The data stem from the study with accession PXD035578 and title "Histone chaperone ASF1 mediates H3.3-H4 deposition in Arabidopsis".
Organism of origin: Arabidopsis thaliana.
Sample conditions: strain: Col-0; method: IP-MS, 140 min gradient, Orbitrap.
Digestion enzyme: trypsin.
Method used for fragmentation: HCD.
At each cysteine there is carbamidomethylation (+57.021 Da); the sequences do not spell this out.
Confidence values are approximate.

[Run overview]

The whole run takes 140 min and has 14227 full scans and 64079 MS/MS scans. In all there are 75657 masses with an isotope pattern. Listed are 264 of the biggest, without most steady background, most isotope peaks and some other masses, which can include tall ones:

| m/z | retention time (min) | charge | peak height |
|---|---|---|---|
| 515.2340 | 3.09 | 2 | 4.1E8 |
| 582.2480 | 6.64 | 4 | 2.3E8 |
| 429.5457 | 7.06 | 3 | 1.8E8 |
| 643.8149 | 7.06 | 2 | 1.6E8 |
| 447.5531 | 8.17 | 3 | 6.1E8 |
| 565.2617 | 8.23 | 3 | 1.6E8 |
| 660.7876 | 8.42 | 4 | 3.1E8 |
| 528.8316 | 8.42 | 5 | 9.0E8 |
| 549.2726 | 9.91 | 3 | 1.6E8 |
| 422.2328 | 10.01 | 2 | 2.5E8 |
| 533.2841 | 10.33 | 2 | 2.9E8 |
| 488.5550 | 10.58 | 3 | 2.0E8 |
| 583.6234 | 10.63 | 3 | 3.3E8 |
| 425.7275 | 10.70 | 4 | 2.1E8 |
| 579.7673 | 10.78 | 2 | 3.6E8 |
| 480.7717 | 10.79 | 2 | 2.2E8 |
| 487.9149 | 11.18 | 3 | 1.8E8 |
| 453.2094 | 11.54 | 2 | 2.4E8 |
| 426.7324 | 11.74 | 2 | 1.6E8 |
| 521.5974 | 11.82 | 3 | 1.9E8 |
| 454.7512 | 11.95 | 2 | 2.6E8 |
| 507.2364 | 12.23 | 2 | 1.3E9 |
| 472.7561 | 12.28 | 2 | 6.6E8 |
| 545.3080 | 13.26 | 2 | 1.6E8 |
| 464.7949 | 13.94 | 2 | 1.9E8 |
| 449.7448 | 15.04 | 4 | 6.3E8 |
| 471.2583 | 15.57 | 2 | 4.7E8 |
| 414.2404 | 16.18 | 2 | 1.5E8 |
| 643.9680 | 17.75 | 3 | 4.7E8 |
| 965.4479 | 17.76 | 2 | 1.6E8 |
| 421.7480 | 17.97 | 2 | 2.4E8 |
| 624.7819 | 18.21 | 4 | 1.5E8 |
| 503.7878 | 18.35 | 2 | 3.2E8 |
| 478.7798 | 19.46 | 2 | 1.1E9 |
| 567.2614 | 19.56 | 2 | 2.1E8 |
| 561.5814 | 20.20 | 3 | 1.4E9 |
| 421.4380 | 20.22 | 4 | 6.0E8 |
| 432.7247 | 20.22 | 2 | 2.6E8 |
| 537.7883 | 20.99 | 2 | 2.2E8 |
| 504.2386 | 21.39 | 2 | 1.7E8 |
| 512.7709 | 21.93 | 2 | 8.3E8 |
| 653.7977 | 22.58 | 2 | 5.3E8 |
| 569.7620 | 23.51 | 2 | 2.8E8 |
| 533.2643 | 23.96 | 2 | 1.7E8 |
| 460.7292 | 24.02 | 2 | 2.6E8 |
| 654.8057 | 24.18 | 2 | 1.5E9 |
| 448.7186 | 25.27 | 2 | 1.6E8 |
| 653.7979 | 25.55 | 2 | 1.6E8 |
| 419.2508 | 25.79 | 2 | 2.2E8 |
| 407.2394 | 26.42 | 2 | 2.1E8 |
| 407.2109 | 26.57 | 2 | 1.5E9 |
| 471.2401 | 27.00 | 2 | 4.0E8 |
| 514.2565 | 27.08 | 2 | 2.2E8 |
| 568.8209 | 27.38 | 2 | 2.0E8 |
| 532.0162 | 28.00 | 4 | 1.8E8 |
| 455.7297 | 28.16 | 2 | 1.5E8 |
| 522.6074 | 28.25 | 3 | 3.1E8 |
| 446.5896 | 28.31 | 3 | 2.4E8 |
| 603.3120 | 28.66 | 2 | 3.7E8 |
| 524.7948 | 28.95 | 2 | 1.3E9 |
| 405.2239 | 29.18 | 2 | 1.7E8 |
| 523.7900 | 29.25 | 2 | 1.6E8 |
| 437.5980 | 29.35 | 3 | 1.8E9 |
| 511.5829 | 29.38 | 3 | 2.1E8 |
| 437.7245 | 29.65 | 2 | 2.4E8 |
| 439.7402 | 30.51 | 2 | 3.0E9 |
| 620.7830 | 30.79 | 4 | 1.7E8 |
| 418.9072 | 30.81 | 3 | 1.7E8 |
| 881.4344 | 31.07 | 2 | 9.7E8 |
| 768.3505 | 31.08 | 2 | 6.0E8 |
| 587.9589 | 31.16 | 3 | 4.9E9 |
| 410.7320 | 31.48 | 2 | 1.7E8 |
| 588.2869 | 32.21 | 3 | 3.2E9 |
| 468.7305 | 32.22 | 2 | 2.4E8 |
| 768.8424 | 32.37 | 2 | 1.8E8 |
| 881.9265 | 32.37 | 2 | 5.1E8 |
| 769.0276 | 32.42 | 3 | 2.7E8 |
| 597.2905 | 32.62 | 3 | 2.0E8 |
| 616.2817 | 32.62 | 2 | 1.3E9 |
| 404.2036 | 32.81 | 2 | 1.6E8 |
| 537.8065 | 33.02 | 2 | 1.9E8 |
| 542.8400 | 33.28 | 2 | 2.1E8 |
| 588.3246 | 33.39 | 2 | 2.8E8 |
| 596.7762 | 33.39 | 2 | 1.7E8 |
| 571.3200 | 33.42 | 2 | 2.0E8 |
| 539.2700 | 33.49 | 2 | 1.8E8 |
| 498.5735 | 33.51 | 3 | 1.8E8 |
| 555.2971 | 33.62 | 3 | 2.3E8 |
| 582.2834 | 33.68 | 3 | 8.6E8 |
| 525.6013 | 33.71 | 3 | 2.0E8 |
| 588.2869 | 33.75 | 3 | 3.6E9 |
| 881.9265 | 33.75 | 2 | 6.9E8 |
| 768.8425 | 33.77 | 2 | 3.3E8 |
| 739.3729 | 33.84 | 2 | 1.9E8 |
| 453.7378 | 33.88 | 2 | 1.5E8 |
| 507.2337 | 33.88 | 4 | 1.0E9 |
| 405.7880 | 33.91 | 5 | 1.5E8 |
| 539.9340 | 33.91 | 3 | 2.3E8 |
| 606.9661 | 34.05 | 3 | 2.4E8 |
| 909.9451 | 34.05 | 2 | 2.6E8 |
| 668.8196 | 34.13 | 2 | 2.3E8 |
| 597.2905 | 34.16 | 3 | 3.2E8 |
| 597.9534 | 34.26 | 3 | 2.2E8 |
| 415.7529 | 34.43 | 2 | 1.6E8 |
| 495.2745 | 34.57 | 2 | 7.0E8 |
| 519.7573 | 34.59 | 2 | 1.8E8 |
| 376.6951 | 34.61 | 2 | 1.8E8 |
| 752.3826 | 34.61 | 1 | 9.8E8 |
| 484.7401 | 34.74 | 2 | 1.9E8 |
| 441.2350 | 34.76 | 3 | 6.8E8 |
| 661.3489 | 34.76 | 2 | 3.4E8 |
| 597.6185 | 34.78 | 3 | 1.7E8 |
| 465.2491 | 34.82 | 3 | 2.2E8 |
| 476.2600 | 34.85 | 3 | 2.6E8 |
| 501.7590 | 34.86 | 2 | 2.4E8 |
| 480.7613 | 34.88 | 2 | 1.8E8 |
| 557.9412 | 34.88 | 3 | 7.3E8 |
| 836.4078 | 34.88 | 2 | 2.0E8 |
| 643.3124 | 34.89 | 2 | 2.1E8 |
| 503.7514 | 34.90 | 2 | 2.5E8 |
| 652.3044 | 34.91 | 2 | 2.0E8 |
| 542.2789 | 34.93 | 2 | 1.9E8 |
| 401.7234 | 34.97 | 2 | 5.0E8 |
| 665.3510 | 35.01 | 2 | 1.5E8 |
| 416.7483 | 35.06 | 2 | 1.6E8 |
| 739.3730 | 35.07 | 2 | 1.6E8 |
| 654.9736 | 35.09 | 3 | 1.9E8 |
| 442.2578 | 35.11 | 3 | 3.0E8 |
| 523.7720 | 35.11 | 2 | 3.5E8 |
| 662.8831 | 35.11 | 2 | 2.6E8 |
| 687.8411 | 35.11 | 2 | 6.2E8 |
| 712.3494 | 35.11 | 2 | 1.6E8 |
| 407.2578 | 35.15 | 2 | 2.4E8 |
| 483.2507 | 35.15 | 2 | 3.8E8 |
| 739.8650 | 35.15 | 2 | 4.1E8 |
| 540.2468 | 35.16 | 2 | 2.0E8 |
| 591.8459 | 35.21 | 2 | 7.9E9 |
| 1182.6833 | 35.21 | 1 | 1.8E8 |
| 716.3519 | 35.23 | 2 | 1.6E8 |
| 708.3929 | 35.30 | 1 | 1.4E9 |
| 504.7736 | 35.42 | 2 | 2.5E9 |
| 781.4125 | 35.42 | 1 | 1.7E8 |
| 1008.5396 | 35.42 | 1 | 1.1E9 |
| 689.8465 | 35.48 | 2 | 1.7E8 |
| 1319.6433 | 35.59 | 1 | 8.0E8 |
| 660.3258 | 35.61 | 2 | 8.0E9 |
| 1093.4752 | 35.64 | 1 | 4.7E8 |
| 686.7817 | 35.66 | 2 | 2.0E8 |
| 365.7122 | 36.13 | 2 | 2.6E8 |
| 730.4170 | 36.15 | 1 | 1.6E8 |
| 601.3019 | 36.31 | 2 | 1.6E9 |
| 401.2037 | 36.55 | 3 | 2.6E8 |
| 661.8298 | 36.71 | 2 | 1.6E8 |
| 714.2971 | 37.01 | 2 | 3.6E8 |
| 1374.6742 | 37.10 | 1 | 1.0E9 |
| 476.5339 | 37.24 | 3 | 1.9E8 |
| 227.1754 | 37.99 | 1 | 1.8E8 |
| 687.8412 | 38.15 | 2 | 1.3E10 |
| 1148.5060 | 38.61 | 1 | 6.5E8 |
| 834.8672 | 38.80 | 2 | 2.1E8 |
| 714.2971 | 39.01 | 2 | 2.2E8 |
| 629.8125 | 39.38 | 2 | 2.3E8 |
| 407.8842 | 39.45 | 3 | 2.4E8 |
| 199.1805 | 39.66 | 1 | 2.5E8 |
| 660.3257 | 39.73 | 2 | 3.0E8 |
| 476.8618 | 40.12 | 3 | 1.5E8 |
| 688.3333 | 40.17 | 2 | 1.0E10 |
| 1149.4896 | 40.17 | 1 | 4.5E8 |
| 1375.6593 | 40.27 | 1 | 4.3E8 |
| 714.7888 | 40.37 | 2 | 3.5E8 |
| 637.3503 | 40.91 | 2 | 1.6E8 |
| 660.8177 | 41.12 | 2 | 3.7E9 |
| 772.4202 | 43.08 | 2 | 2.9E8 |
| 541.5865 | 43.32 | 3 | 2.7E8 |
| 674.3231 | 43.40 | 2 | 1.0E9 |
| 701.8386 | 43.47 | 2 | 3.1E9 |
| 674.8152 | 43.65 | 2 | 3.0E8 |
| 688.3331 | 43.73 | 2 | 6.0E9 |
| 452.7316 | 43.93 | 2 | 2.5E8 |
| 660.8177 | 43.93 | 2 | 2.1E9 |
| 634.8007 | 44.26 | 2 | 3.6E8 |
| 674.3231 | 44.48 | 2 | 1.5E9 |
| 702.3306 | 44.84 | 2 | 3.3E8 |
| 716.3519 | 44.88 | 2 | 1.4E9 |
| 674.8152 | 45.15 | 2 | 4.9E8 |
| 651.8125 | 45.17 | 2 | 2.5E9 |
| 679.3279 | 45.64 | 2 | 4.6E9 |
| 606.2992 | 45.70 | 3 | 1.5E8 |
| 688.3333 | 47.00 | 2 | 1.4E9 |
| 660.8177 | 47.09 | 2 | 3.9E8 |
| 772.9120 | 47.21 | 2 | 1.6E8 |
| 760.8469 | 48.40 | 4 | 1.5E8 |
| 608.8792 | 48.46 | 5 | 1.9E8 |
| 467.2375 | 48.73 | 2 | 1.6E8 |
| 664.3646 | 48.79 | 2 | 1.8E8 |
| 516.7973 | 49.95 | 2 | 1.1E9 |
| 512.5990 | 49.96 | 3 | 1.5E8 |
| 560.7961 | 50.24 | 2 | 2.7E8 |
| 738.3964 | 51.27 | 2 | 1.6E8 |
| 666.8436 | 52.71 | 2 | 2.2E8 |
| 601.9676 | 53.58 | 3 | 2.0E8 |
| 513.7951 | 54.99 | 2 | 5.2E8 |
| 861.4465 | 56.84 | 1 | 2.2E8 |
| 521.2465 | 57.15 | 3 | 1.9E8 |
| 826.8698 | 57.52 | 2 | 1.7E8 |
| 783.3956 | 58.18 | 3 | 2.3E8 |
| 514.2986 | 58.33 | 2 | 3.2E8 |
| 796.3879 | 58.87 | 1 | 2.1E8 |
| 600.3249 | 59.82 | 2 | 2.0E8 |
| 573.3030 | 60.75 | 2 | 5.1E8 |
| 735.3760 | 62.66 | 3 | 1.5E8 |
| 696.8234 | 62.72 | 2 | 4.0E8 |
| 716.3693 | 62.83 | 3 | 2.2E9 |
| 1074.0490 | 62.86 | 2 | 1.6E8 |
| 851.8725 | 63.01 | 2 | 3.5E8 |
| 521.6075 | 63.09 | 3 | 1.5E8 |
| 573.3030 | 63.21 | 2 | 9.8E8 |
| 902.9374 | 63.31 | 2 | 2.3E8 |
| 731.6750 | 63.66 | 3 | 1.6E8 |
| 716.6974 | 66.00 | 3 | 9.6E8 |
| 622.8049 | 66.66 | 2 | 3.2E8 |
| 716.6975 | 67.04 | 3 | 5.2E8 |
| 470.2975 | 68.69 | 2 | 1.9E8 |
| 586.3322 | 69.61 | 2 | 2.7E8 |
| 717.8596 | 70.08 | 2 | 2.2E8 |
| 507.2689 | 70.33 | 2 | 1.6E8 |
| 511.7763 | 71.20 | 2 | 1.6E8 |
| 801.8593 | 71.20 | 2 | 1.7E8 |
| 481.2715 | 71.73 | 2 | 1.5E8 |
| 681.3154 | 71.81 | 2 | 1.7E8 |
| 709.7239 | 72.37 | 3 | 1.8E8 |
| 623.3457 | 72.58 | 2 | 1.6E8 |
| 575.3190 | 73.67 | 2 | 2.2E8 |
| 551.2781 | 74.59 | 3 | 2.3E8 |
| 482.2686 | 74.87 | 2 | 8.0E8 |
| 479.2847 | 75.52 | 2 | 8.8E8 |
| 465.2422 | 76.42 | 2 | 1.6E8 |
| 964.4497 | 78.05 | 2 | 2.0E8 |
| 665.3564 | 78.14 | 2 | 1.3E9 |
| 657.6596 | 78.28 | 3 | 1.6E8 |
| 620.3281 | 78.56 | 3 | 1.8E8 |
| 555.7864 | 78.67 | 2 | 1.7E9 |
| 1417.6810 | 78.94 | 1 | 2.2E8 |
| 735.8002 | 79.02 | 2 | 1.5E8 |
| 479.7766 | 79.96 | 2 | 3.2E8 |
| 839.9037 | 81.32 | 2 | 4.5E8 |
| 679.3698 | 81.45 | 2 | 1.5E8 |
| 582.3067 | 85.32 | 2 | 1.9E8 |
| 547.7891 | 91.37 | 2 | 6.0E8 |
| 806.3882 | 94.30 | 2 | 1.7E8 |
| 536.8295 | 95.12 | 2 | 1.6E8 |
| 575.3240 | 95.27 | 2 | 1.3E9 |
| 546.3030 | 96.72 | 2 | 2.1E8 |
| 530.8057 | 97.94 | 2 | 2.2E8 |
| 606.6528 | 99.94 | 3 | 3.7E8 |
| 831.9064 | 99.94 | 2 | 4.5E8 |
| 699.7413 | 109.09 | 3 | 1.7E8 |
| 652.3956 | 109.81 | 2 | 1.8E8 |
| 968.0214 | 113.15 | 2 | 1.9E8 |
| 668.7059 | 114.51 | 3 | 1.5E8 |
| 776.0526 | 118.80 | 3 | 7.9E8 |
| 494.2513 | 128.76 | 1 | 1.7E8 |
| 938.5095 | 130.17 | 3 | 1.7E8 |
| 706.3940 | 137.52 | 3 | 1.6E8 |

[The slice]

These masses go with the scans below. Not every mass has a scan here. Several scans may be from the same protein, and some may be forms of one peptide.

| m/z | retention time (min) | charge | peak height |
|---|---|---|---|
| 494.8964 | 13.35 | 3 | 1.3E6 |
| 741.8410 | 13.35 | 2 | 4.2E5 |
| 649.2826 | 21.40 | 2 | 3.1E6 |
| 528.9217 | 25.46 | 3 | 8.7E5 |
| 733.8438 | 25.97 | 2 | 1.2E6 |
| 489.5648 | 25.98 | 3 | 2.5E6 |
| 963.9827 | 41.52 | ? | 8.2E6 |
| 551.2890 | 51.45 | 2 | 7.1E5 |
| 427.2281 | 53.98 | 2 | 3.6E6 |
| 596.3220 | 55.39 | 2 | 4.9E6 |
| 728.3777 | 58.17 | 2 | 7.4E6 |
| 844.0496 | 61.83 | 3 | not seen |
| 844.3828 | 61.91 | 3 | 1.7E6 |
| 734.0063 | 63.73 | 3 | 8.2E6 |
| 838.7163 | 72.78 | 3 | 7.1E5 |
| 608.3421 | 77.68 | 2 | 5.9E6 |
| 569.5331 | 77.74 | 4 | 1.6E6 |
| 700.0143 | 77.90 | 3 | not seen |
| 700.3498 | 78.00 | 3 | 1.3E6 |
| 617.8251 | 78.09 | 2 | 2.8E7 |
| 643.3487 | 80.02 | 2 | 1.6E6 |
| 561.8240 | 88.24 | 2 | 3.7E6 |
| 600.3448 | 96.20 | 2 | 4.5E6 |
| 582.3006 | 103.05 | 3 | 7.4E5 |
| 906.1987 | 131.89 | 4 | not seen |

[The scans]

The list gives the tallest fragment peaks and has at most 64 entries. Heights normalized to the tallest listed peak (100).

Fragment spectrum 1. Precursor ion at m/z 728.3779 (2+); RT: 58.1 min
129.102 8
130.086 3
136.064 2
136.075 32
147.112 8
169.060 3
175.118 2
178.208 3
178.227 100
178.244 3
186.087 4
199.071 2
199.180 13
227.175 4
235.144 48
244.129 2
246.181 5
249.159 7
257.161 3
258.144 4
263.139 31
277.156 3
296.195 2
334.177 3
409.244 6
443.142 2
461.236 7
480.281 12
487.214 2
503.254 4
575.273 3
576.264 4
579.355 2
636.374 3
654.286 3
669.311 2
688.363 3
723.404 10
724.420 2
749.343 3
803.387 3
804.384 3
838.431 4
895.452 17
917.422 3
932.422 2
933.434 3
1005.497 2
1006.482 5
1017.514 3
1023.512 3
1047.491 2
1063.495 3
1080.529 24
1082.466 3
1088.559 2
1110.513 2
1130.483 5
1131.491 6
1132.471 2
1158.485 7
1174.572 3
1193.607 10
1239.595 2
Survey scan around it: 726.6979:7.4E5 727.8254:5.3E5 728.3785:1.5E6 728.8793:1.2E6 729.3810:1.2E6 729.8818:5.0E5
Peaks accounted for: 147.11 = y1 +K, 246.18 = y2 +V, 409.24 = y3 +Y, 480.28 = y4 +A, 579.36 = y5 +V, 636.37 = y6 +G, 723.40 = y7 +S, 838.43 = y8 +D, 895.45 = y9 +G, 1023.51 = y10 +Q, 1080.53 = y11 +G, 1193.61 = y12 +I, 263.14 = b2 +VY, 129.10 = y1-18, 130.09 = y1-17, 1005.50 = y10-18, 1006.48 = y10-17, 503.25 = y10-18^2, 1063.50 = y11-17, 235.14 = a2, 186.09 = internal GQ, 244.13 = internal SGV, 249.16 = internal YI-28, 277.16 = internal YI, 334.18 = internal YIG, 136.08 = imm Y
Matches:
- VYIGQGDSGVAYVK - 0.99

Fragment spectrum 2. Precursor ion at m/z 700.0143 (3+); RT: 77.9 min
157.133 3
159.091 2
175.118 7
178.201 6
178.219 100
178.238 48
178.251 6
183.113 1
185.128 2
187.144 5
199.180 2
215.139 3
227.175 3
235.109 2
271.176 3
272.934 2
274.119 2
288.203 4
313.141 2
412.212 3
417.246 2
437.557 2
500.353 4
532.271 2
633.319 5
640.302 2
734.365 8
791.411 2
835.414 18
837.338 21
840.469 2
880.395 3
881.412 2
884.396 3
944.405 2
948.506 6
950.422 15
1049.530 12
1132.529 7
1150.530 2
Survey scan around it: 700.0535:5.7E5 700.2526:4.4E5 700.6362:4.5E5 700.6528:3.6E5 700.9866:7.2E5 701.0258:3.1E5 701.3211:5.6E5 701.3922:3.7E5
Peaks accounted for: 175.12 = y1 +R, 288.20 = y2 +L, 417.25 = y3 +E, 532.27 = y4 +D, 633.32 = y5 +T, 734.37 = y6 +T, 835.41 = y7 +T, 948.51 = y8 +I, 837.34 = b7, 950.42 = b8 +L, 1150.53 = b10 +VT, 271.18 = y2-17, 881.41 = y16-17^2, 1132.53 = b10-18
Matches:
- YRDTEGDLVTITTTDELR - 0.99

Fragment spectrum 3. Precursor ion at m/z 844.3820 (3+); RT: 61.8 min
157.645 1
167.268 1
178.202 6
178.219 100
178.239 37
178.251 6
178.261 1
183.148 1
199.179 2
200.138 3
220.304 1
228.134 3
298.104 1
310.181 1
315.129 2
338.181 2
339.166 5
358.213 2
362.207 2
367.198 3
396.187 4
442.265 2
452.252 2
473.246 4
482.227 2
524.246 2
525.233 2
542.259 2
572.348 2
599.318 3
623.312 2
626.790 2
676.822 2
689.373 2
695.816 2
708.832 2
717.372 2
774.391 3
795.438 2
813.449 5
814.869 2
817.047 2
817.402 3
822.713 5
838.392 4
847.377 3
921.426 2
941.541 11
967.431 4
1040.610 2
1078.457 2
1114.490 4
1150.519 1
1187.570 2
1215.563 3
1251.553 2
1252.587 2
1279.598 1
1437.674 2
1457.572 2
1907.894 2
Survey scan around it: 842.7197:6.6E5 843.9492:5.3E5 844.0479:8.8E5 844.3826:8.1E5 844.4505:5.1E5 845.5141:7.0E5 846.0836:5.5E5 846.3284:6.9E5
Peaks accounted for: 310.18 = y2 +YK, 367.20 = y3 +G, 482.23 = y4 +D, 838.39 = y7 +LNE, 967.43 = y8 +E, 1114.49 = y9 +F, 1251.55 = y10 +H, 473.25 = b4, 717.37 = b6 +PF, 774.39 = b7 +G, 921.43 = b8 +M[Oxidation], 1150.52 = b11 +TAG, 1279.60 = b12 +E, 708.83 = b13^2 +H, 689.37 = a6, 822.71 = parent-64^3
Matches:
- RTSQPFGM[Oxidation]TAGEHFELNEDGYK isolated at M+1 - 0.90

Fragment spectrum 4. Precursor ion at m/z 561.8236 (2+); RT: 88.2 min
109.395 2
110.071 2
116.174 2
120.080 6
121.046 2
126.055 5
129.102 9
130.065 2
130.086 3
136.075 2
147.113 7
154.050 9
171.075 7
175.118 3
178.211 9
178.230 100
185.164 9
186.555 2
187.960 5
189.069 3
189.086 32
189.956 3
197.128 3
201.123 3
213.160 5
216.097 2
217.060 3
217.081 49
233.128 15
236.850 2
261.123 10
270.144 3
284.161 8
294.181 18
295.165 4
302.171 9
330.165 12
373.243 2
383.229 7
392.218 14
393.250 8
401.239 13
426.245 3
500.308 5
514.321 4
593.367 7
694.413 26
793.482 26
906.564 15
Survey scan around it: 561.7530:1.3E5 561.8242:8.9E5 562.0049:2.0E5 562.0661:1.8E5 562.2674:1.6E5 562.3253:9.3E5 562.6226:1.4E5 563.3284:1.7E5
Peaks accounted for: 147.11 = y1 +K, 294.18 = y2 +F, 393.25 = y3 +V, 593.37 = y5 +SL, 694.41 = y6 +T, 793.48 = y7 +V, 906.56 = y8 +I, 217.08 = b2 +SE, 330.17 = b3 +I, 129.10 = y1-18, 130.09 = y1-17, 189.09 = a2, 302.17 = a3, 185.16 = internal IV-28, 201.12 = internal VT, 213.16 = internal IV, 401.24 = internal IVTS, 120.08 = imm F
Matches:
- SEIVTSLVFK - 0.99

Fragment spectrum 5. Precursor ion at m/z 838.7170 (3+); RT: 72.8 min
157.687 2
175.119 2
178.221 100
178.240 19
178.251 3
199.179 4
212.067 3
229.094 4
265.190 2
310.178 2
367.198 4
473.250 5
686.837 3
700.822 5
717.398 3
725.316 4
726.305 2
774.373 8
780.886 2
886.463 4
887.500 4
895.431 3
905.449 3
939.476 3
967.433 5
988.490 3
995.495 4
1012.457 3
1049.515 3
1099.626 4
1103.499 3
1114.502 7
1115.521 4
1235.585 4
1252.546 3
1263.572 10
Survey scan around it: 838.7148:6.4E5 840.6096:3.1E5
Peaks accounted for: 310.18 = y2 +YK, 367.20 = y3 +G, 725.32 = y6 +NED, 967.43 = y8 +EL, 1114.50 = y9 +F, 473.25 = b4, 1263.57 = b12, 700.82 = b13^2 +H, 895.43 = b16^2 +FEL, 1012.46 = y18-18^2, 1235.59 = a12
Matches:
- RTSQPFGMTAGEHFELNEDGYK - 0.90

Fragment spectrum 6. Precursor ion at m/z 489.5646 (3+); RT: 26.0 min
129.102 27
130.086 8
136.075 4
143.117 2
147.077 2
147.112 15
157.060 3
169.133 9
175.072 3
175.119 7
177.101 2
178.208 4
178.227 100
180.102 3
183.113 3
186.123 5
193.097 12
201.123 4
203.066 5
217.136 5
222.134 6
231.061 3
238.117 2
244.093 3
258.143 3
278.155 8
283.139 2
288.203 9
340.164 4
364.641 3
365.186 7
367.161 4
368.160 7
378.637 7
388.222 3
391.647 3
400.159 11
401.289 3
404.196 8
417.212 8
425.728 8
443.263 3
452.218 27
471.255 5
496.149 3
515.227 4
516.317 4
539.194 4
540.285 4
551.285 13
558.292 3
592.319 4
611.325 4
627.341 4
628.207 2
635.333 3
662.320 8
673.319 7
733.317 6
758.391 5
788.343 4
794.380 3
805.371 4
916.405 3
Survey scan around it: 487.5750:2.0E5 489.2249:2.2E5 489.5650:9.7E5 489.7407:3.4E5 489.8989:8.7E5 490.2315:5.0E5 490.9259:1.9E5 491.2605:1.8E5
Peaks accounted for: 147.11 = y1 +K, 278.16 = y2 +M, 365.19 = y3 +S, 452.22 = y4 +S, 551.29 = y5 +V, 794.38 = y7 +DQ, 186.12 = b2 +GK, 471.26 = b5 +DGL, 558.29 = b6 +S, 673.32 = b7 +D, 788.34 = b8 +D, 916.41 = b9 +Q, 129.10 = y1-18, 130.09 = y1-17, 662.32 = y6-17, 283.14 = b3-18, 340.16 = b4-18, 540.29 = b6-18, 443.26 = a5, 258.14 = internal GLS
Matches:
- GKDGLSDDQVSSMK - 0.99

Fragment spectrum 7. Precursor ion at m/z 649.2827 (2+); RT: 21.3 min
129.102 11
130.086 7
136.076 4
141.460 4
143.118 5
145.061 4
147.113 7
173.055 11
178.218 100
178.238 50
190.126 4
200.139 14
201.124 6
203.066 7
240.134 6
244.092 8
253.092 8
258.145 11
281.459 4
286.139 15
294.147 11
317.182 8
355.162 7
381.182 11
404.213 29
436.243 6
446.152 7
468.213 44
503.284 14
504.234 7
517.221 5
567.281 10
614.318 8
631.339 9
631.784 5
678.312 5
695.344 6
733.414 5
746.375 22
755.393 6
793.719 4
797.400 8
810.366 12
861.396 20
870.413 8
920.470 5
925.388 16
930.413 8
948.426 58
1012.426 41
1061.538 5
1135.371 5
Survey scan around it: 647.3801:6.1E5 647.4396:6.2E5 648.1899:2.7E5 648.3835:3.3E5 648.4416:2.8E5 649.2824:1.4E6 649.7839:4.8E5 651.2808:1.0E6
Peaks accounted for: 147.11 = y1 +K, 294.15 = y2 +M[Oxidation], 381.18 = y3 +S, 468.21 = y4 +S, 567.28 = y5 +V, 695.34 = y6 +Q, 810.37 = y7 +D, 925.39 = y8 +D, 1012.43 = y9 +S, 173.06 = b2 +DG, 286.14 = b3 +L, 129.10 = y1-18, 130.09 = y1-17, 317.18 = y3-64, 404.21 = y4-64, 503.28 = y5-64, 631.34 = y6-64, 678.31 = y6-17, 861.40 = y8-64, 948.43 = y9-64, 355.16 = b4-18, 145.06 = a2, 258.15 = a3, 446.15 = internal SDDQ
Matches:
- DGLSDDQVSSM[Oxidation]K - 0.99

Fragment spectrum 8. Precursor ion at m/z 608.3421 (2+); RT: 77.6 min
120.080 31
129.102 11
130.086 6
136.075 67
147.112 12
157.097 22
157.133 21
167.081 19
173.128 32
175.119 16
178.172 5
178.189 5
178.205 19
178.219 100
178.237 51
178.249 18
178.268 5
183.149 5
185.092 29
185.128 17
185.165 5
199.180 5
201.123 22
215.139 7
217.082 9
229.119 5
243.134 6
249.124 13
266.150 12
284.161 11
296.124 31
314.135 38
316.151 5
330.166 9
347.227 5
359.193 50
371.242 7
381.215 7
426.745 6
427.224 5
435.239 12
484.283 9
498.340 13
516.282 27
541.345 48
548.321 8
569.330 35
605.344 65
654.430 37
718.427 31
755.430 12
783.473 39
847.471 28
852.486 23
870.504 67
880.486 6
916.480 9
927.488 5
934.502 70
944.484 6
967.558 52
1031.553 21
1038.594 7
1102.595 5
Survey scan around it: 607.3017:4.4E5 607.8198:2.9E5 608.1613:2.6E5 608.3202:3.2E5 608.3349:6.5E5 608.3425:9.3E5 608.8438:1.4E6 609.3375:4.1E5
Peaks accounted for: 175.12 = y1 +R, 435.24 = y3 +LM[Oxidation], 548.32 = y4 +I, 605.34 = y5 +G, 718.43 = y6 +L, 847.47 = y7 +E, 934.50 = y8 +S, 1031.55 = y9 +P, 516.28 = y9^2, 1102.60 = y10 +A, 185.13 = b2 +IA, 371.24 = y3-64, 541.35 = y5-64, 654.43 = y6-64, 783.47 = y7-64, 870.50 = y8-64, 967.56 = y9-64, 484.28 = y9-64^2, 1038.59 = y10-64, 157.13 = a2, 296.12 = internal PSE-18, 314.14 = internal PSE, 330.17 = internal SEL
Matches:
- IAPSELGILM[Oxidation]R - 0.99

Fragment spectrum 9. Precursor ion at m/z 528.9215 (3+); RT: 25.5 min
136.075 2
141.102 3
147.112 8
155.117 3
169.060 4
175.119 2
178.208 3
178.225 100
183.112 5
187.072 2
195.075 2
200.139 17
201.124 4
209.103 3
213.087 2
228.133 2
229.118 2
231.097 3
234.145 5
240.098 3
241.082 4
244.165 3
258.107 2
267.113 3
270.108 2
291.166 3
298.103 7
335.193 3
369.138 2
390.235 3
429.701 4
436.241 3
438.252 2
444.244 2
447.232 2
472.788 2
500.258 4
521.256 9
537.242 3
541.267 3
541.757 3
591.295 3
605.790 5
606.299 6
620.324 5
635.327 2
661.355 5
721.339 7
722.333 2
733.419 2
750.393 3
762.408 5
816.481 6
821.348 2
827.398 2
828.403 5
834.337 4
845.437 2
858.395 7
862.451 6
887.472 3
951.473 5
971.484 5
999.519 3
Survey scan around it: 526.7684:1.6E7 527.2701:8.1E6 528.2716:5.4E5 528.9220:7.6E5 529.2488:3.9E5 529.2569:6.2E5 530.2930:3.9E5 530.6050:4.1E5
Peaks accounted for: 147.11 = y1 +K, 521.26 = y5, 620.32 = y6 +V, 862.45 = y8 +EI, 999.52 = y9 +H, 500.26 = y9^2, 635.33 = y12^2 +AQA, 187.07 = b2 +EG, 209.10 = y4-17^2, 591.30 = y11-17^2, 169.06 = b2-18, 298.10 = b3-18, 369.14 = b4-18, 834.34 = b8-18
Matches:
- EGEAQAHEIVSGTEK - 0.99
Apparently also in the isolation window: EEVEQLHDSEVGSK/3 at m/z 529.25, with 234.15 = y2, 291.17 = y3, 390.24 = y4, 721.34 = y7, 858.40 = y8, 971.48 = y9

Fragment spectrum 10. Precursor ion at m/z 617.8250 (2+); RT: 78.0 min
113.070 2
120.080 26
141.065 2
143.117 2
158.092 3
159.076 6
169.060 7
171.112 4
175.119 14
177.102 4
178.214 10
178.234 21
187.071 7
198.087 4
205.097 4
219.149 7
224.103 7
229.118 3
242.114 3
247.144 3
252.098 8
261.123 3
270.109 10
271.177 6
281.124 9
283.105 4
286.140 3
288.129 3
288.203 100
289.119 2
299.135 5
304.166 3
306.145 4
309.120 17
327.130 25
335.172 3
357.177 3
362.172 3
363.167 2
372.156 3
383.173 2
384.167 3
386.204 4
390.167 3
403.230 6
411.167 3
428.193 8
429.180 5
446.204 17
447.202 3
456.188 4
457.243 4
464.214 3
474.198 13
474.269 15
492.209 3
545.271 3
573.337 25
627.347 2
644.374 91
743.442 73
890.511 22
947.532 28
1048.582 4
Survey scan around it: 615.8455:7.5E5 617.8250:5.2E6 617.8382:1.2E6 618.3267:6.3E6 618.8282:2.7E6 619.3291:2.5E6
Peaks accounted for: 175.12 = y1 +R, 288.20 = y2 +L, 403.23 = y3 +D, 474.27 = y4 +A, 573.34 = y5 +V, 644.37 = y6 +A, 743.44 = y7 +V, 890.51 = y8 +F, 947.53 = y9 +G, 1048.58 = y10 +T, 187.07 = b2 +EG, 492.21 = b5 +TGF, 158.09 = y1-17, 271.18 = y2-17, 386.20 = y3-17, 457.24 = y4-17, 627.35 = y6-17, 169.06 = b2-18, 270.11 = b3-18, 327.13 = b4-18, 474.20 = b5-18, 159.08 = a2, 464.21 = a5, 143.12 = internal VA-28, 171.11 = internal VA, 177.10 = internal GF-28, 205.10 = internal GF, 219.15 = internal FV-28, 229.12 = internal DL, 247.14 = internal FV, 286.14 = internal VAD, 304.17 = internal GFV, 306.15 = internal TGF, 357.18 = internal AVAD, 363.17 = internal GTGF, 120.08 = imm F
Matches:
- EGTGFVAVADLR - 0.99

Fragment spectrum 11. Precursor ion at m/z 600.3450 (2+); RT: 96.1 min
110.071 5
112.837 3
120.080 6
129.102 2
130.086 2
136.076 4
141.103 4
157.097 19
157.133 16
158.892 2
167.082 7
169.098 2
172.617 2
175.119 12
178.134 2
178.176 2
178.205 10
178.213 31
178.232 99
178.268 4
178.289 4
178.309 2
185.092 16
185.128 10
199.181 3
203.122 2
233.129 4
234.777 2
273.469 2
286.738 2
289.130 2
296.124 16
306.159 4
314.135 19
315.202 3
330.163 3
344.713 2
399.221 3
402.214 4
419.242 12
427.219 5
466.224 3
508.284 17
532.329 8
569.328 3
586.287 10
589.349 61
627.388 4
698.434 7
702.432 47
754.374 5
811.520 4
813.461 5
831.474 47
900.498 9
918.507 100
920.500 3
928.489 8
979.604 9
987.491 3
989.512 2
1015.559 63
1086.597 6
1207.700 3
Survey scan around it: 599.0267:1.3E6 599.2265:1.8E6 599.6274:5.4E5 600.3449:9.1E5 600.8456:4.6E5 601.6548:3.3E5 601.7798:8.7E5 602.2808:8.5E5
Compared with scan 8, this peptide measures about 15.99 Da lighter. Shared peaks include scan 8's b2 and y1. Shifted by that mass: scan 8's y3 to 419.24, y4 to 532.33, y5 to 589.35, y6 to 702.43, y7 to 831.47.
Peaks accounted for: 175.12 = y1 +R, 306.16 = y2 +M, 419.24 = y3 +L, 532.33 = y4 +I, 589.35 = y5 +G, 702.43 = y6 +L, 831.47 = y7 +E, 918.51 = y8 +S, 1015.56 = y9 +P, 508.28 = y9^2, 1086.60 = y10 +A, 185.13 = b2 +IA, 289.13 = y2-17, 402.21 = y3-17, 813.46 = y7-18, 900.50 = y8-18, 157.13 = a2, 141.10 = internal AP-28, 157.10 = internal PS-28, 167.08 = internal PS-18, 169.10 = internal AP, 185.09 = internal PS, 296.12 = internal PSE-18, 314.14 = internal PSE, 427.22 = internal PSEL
Matches:
- IAPSELGILMR - 0.99

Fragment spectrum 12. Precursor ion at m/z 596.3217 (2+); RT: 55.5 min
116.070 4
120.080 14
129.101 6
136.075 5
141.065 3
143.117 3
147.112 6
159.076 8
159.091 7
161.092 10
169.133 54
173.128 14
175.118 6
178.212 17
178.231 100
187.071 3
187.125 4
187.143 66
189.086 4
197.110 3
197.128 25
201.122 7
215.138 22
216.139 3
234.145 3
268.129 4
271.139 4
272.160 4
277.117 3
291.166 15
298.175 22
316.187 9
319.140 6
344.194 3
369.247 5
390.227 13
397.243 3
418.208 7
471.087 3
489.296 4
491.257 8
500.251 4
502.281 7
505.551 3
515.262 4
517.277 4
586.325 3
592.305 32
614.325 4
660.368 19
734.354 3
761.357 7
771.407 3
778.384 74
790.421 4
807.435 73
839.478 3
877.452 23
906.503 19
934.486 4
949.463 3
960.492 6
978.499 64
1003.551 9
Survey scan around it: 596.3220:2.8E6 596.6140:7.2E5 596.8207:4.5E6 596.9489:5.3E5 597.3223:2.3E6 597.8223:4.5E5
Peaks accounted for: 147.11 = y1 +K, 234.15 = y2 +S, 291.17 = y3 +G, 489.30 = y5 +VV, 660.37 = y7 +GN, 807.44 = y8 +F, 906.50 = y9 +V, 1003.55 = y10 +P, 502.28 = y10^2, 189.09 = b2 +TS, 129.10 = y1-18, 586.33 = y6-17, 268.13 = b3-18, 161.09 = a2, 271.14 = internal GNV, 319.14 = internal FGN, 344.19 = internal PVF, 418.21 = internal VFGN, 515.26 = internal PVFGN, 614.33 = internal PVFGNV, 120.08 = imm F
Matches:
- TSPVFGNVVGSK - 0.99

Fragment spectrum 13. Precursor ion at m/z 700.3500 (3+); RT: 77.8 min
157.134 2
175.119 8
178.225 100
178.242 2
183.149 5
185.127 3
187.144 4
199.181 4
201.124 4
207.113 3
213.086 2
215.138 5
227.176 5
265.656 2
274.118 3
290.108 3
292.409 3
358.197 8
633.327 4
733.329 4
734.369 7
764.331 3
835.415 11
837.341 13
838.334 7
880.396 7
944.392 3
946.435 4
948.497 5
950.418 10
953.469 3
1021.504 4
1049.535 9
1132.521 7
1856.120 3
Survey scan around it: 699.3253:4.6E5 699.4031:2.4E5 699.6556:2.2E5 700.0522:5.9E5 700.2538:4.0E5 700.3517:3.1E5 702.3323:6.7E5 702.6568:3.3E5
Peaks accounted for: 175.12 = y1 +R, 633.33 = y5, 734.37 = y6 +T, 835.42 = y7 +T, 948.50 = y8 +I, 1049.54 = y9 +T, 837.34 = b7, 950.42 = b8 +L, 1132.52 = b10-18, 953.47 = b17-18^2
Matches:
- YRDTEGDLVTITTTDELR isolated at M+1 - 0.90

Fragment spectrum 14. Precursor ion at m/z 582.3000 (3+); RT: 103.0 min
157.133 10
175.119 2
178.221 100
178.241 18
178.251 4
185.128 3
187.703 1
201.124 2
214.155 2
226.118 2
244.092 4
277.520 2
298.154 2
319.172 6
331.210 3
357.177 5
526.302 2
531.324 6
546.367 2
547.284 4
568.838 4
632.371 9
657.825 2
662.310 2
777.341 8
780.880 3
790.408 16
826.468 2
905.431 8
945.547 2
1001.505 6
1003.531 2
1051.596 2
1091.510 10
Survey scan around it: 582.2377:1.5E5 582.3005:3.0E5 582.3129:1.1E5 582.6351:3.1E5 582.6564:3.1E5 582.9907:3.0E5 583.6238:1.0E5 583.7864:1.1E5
Peaks accounted for: 175.12 = y1 +R, 319.17 = y3 +SG, 547.28 = y5 +LD, 662.31 = y6 +D, 777.34 = y7 +D, 905.43 = y8 +K, 1091.51 = y9 +W, 780.88 = y13^2, 185.13 = b2 +AI, 657.83 = y11-18^2, 157.13 = a2, 357.18 = internal LDQ
Matches:
- AILDQIWKDDLDSGR - 0.99
Apparently also in the isolation window: YRIELDPNLTSLVGR/3 at m/z 582.66, with 331.21 = y3, 531.32 = y5, 632.37 = y6, 790.41 = b6, 1001.51 = b8

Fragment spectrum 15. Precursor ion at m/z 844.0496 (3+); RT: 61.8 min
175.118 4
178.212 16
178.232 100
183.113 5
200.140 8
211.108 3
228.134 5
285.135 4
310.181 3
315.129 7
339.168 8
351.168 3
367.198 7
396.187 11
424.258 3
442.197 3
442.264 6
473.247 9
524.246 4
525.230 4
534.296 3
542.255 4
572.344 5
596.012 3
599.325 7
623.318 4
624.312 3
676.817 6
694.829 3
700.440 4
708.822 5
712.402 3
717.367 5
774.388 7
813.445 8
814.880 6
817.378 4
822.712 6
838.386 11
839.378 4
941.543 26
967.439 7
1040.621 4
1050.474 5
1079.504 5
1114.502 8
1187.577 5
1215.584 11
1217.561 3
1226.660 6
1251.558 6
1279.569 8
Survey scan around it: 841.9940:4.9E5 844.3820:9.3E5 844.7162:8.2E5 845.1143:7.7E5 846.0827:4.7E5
Relative to scan 5, this peptide measures about 16.00 Da heavier. The peaks in common include scan 5's b4, y2, y3, y8 and y9. Shifted by that mass, divided by the ion's charge: that scan's b12 to 1279.57, b13^2 to 708.82.
Peaks accounted for: 310.18 = y2 +YK, 367.20 = y3 +G, 838.39 = y7, 967.44 = y8 +E, 1114.50 = y9 +F, 1251.56 = y10 +H, 473.25 = b4, 717.37 = b6 +PF, 774.39 = b7 +G, 1279.57 = b12, 708.82 = b13^2 +H, 822.71 = parent-64^3
Matches:
- RTSQPFGM[Oxidation]TAGEHFELNEDGYK - 0.90

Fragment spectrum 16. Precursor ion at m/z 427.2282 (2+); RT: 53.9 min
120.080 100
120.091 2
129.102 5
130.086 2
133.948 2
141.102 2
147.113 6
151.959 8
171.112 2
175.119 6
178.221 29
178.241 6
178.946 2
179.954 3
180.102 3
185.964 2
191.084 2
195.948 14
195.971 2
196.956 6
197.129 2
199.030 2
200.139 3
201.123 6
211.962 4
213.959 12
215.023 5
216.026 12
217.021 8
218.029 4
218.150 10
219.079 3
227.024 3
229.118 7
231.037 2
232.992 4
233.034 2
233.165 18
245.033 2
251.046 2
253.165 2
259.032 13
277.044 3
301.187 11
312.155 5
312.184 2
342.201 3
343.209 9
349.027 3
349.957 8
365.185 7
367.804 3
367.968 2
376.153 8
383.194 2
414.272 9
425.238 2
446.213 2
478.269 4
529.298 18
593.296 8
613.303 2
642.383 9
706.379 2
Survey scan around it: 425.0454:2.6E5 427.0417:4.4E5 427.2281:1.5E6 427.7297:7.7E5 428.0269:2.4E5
Peaks accounted for: 147.11 = y1 +K, 218.15 = y2 +A, 365.19 = y3 +M[Oxidation], 478.27 = y4 +L, 593.30 = y5 +D, 706.38 = y6 +L, 129.10 = y1-18, 130.09 = y1-17, 200.14 = y2-18, 201.12 = y2-17, 301.19 = y3-64, 414.27 = y4-64, 529.30 = y5-64, 642.38 = y6-64, 233.17 = a2, 342.20 = internal LDL, 376.15 = internal DLM[Oxidation], 120.08 = imm F
Matches:
- FLDLM[Oxidation]AK - 0.99

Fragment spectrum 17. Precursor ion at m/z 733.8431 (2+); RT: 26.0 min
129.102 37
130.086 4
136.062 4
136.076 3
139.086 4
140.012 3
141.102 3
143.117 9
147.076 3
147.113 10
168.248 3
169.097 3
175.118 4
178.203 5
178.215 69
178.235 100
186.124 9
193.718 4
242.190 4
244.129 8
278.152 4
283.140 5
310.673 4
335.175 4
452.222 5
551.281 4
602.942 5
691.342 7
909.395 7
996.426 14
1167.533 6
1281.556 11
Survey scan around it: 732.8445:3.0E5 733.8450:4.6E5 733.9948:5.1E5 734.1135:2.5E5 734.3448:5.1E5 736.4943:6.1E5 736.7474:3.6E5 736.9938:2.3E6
The same neutral mass as scan 6, in a different charge state and at about the same time. The peaks in common include scan 6's b2, y1, y2, y4 and y5.
Peaks accounted for: 147.11 = y1 +K, 278.15 = y2 +M, 452.22 = y4 +SS, 551.28 = y5 +V, 909.40 = y8 +DDQ, 996.43 = y9 +S, 1281.56 = y12 +DGL, 186.12 = b2 +GK, 129.10 = y1-18, 130.09 = y1-17, 169.10 = b2-17, 283.14 = b3-18
Matches:
- GKDGLSDDQVSSMK - 0.99

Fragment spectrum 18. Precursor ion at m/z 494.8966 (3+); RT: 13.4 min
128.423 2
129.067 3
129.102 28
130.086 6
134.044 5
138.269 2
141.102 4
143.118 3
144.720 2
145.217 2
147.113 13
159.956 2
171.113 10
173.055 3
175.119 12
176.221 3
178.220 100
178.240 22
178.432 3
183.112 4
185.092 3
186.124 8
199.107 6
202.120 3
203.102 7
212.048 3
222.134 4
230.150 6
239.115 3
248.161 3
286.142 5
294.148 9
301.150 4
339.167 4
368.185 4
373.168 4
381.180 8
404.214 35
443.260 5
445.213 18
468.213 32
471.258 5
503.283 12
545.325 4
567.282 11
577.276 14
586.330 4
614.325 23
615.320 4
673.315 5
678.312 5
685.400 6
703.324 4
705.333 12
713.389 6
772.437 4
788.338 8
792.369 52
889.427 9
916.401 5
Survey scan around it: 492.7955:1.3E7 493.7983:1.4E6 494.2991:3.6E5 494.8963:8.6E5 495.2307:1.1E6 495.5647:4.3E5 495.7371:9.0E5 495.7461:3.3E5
Compared with scan 6, this peptide measures about 16.00 Da heavier. Shared peaks include that scan's b2, b5, b7, b8, b9 and y1. Moved by the same mass: scan 6's y2 to 294.15, y3 to 381.18, y4 to 468.21, y5 to 567.28.
Peaks accounted for: 147.11 = y1 +K, 294.15 = y2 +M[Oxidation], 381.18 = y3 +S, 468.21 = y4 +S, 567.28 = y5 +V, 186.12 = b2 +GK, 301.15 = b3 +D, 471.26 = b5 +GL, 673.32 = b7 +SD, 788.34 = b8 +D, 916.40 = b9 +Q, 129.10 = y1-18, 130.09 = y1-17, 230.15 = y2-64, 404.21 = y4-64, 503.28 = y5-64, 678.31 = y6-17, 339.17 = y6-18^2, 443.26 = a5
Matches:
- GKDGLSDDQVSSM[Oxidation]K - 0.99
Apparently also in the isolation window: TPSQCLER/2 at m/z 495.74, with 175.12 = y1, 199.11 = b2, 286.14 = b3, 577.28 = y4, 705.33 = y5, 792.37 = y6

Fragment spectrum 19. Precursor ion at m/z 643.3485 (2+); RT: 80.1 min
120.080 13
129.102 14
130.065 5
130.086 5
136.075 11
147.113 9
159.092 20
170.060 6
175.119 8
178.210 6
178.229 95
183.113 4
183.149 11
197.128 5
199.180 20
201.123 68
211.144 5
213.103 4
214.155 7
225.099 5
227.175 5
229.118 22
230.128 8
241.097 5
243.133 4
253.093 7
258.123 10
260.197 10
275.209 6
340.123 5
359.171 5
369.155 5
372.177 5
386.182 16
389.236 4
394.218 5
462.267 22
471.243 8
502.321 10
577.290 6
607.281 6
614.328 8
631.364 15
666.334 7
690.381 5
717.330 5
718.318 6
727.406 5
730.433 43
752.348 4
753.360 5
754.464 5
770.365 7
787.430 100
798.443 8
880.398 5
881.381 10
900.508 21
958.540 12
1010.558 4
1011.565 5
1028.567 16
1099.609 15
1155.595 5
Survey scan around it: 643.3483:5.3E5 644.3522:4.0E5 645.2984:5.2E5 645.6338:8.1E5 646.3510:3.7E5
Peaks accounted for: 175.12 = y1 +R, 462.27 = y4 +STV, 577.29 = y5 +D, 690.38 = y6 +L, 787.43 = y7 +P, 394.22 = y7^2, 900.51 = y8 +L, 1028.57 = y9 +Q, 1099.61 = y10 +A, 258.12 = b2 +WA, 386.18 = b3 +Q, 1010.56 = y9-18, 369.16 = b3-17, 230.13 = a2, 159.09 = imm W, 1011.57 = y9-18 M+1
Matches:
- WAQLPLDSTVR - 0.99

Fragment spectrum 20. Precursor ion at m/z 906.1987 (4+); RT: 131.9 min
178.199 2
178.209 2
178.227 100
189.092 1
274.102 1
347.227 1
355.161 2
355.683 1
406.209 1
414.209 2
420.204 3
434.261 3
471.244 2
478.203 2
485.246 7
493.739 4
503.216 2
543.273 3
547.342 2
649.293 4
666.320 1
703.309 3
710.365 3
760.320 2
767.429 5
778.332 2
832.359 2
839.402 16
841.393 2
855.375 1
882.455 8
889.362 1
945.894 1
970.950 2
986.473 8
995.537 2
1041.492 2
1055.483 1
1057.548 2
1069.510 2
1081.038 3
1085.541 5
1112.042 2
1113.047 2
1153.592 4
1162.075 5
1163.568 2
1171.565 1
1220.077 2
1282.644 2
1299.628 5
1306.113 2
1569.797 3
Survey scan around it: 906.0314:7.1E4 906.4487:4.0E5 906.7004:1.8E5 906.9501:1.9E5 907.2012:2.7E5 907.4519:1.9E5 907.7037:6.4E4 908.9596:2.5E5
Peaks accounted for: 347.23 = y3 +SLK, 434.26 = y4 +S, 547.34 = y5 +L, 767.43 = y7 +GY, 882.46 = y8 +D, 995.54 = y9 +I, 1153.59 = y11 +GT, 1282.64 = y12 +E, 1569.80 = y15 +TSV, 1162.08 = y21^2, 414.21 = b3 +RQE, 485.25 = b4 +A, 710.37 = b6 +PQ, 355.68 = b6^2, 839.40 = b7 +E, 420.20 = b7^2, 986.47 = b8 +F, 493.74 = b8^2, 1085.54 = b9 +V, 543.27 = b9^2, 1299.63 = b11 +VD, 1057.55 = a9, 355.16 = internal PQE, 478.20 = internal PNEH
Matches:
- RQEAPQEFVVDYPNEHITSVEGTIDGYLSSLK - 0.99

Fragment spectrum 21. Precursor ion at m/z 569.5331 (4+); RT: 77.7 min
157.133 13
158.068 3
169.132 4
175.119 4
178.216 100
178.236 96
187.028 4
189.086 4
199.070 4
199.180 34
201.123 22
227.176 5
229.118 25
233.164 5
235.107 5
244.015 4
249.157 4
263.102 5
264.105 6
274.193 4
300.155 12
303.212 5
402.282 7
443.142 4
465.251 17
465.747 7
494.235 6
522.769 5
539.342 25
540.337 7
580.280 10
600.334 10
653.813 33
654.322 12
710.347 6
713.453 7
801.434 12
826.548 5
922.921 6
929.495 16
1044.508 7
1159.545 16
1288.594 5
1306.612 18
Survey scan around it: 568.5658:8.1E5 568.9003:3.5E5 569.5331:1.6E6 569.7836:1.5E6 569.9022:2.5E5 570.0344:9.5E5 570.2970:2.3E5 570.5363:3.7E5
Peaks accounted for: 303.21 = y2 +RK, 402.28 = y3 +V, 539.34 = y4 +H, 801.43 = y6 +FD, 929.50 = y8 +GA, 465.25 = y8^2, 1044.51 = y9 +D, 522.77 = y9^2, 1159.55 = y10 +D, 580.28 = y10^2, 1306.61 = y11 +F, 653.81 = y11^2, 710.35 = y12^2 +I, 229.12 = b2 +VE, 300.16 = b3 +A, 1288.59 = y11-18, 922.92 = y18-18^2, 201.12 = a2, 235.11 = internal FD-28, 263.10 = internal FD
Matches:
- VEALGGNGGTIFDDGAFDHVRK - 0.99

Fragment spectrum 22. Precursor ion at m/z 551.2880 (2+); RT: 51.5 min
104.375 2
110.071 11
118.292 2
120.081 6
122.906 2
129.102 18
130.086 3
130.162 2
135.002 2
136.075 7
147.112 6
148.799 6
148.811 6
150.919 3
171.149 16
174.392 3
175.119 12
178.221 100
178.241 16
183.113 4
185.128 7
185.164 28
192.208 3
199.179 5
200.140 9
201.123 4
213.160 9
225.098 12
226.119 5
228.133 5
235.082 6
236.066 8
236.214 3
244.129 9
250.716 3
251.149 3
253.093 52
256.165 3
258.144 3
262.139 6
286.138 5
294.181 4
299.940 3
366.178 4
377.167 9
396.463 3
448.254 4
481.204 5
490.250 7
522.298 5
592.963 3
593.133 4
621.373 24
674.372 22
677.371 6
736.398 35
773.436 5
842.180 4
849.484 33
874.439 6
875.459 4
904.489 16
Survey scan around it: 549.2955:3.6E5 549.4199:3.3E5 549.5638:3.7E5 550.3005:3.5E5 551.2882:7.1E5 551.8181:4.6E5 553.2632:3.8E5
Peaks accounted for: 175.12 = y1 +R, 522.30 = y4 +AYL, 621.37 = y5 +V, 736.40 = y6 +D, 849.48 = y7 +I, 253.09 = b2 +DH, 366.18 = b3 +I, 481.20 = b4 +D, 235.08 = b2-18, 225.10 = a2, 286.14 = internal DVA, 110.07 = imm H, 136.08 = imm Y
Matches:
- DHIDVAYLR - 0.99

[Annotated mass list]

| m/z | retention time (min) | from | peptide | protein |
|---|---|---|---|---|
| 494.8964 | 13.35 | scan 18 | GKDGLSDDQVSSM[Oxidation]K | CML13 |
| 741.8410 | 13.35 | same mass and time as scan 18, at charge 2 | GKDGLSDDQVSSM[Oxidation]K | CML13 |
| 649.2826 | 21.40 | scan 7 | DGLSDDQVSSM[Oxidation]K | CML13 |
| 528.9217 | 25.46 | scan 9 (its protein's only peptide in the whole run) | EGEAQAHEIVSGTEK | ICR2 (rests on one peptide) |
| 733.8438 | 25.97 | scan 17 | GKDGLSDDQVSSMK | CML13 |
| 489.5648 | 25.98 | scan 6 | GKDGLSDDQVSSMK | CML13 |
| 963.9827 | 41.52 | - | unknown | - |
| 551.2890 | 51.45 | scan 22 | DHIDVAYLR | PHOX4 |
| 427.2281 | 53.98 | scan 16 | FLDLM[Oxidation]AK | CML13 (or a close relative) |
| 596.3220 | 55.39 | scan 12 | TSPVFGNVVGSK | F-ATMBP (or a close relative) |
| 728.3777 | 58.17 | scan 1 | VYIGQGDSGVAYVK | F-ATMBP (or a close relative) |
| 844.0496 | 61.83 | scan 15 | RTSQPFGM[Oxidation]TAGEHFELNEDGYK | F-ATMBP |
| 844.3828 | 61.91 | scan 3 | RTSQPFGM[Oxidation]TAGEHFELNEDGYK isolated at M+1 | F-ATMBP |
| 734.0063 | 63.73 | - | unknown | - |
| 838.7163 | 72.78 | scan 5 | RTSQPFGMTAGEHFELNEDGYK | F-ATMBP |
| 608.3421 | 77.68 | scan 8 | IAPSELGILM[Oxidation]R | CML13 (or a close relative) |
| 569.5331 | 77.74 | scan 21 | VEALGGNGGTIFDDGAFDHVRK | F-ATMBP (or a close relative) |
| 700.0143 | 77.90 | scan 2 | YRDTEGDLVTITTTDELR | PHOX4 |
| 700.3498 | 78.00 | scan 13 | YRDTEGDLVTITTTDELR isolated at M+1 | PHOX4 |
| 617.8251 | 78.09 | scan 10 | EGTGFVAVADLR | CML13 (or a close relative) |
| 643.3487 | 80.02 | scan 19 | WAQLPLDSTVR | PHOX4 |
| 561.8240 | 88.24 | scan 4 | SEIVTSLVFK | F-ATMBP (or a close relative) |
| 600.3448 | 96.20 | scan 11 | IAPSELGILMR | CML13 (or a close relative) |
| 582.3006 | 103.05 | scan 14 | AILDQIWKDDLDSGR | TAF6 |
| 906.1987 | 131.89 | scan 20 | RQEAPQEFVVDYPNEHITSVEGTIDGYLSSLK | F-ATMBP (or a close relative) |

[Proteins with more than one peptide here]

- Scans 1, 3, 4, 5, 12, 15, 20 and 21: 6 peptides of Myrosinase-binding protein 2 (F-ATMBP, Q9SAV1). These scans cover residues 211-242, 250-261, 337-372, 420-429 and 591-612 of its 642 residues. 5 of the peptides could also come from a close relative.
- Scans 2, 13, 19 and 22: 3 peptides of Protein PHOX4 (PHOX4, F4JTI1). These scans cover residues 84-92, 330-340 and 360-377 of its 782 residues.
- Scans 6, 7, 8, 10, 11, 16, 17 and 18: 5 peptides of Probable calcium-binding protein CML13 (CML13, Q94AZ4). These scans cover residues 2-15, 29-39, 68-74 and 95-106 of its 148 residues. 3 of the peptides could also come from a close relative.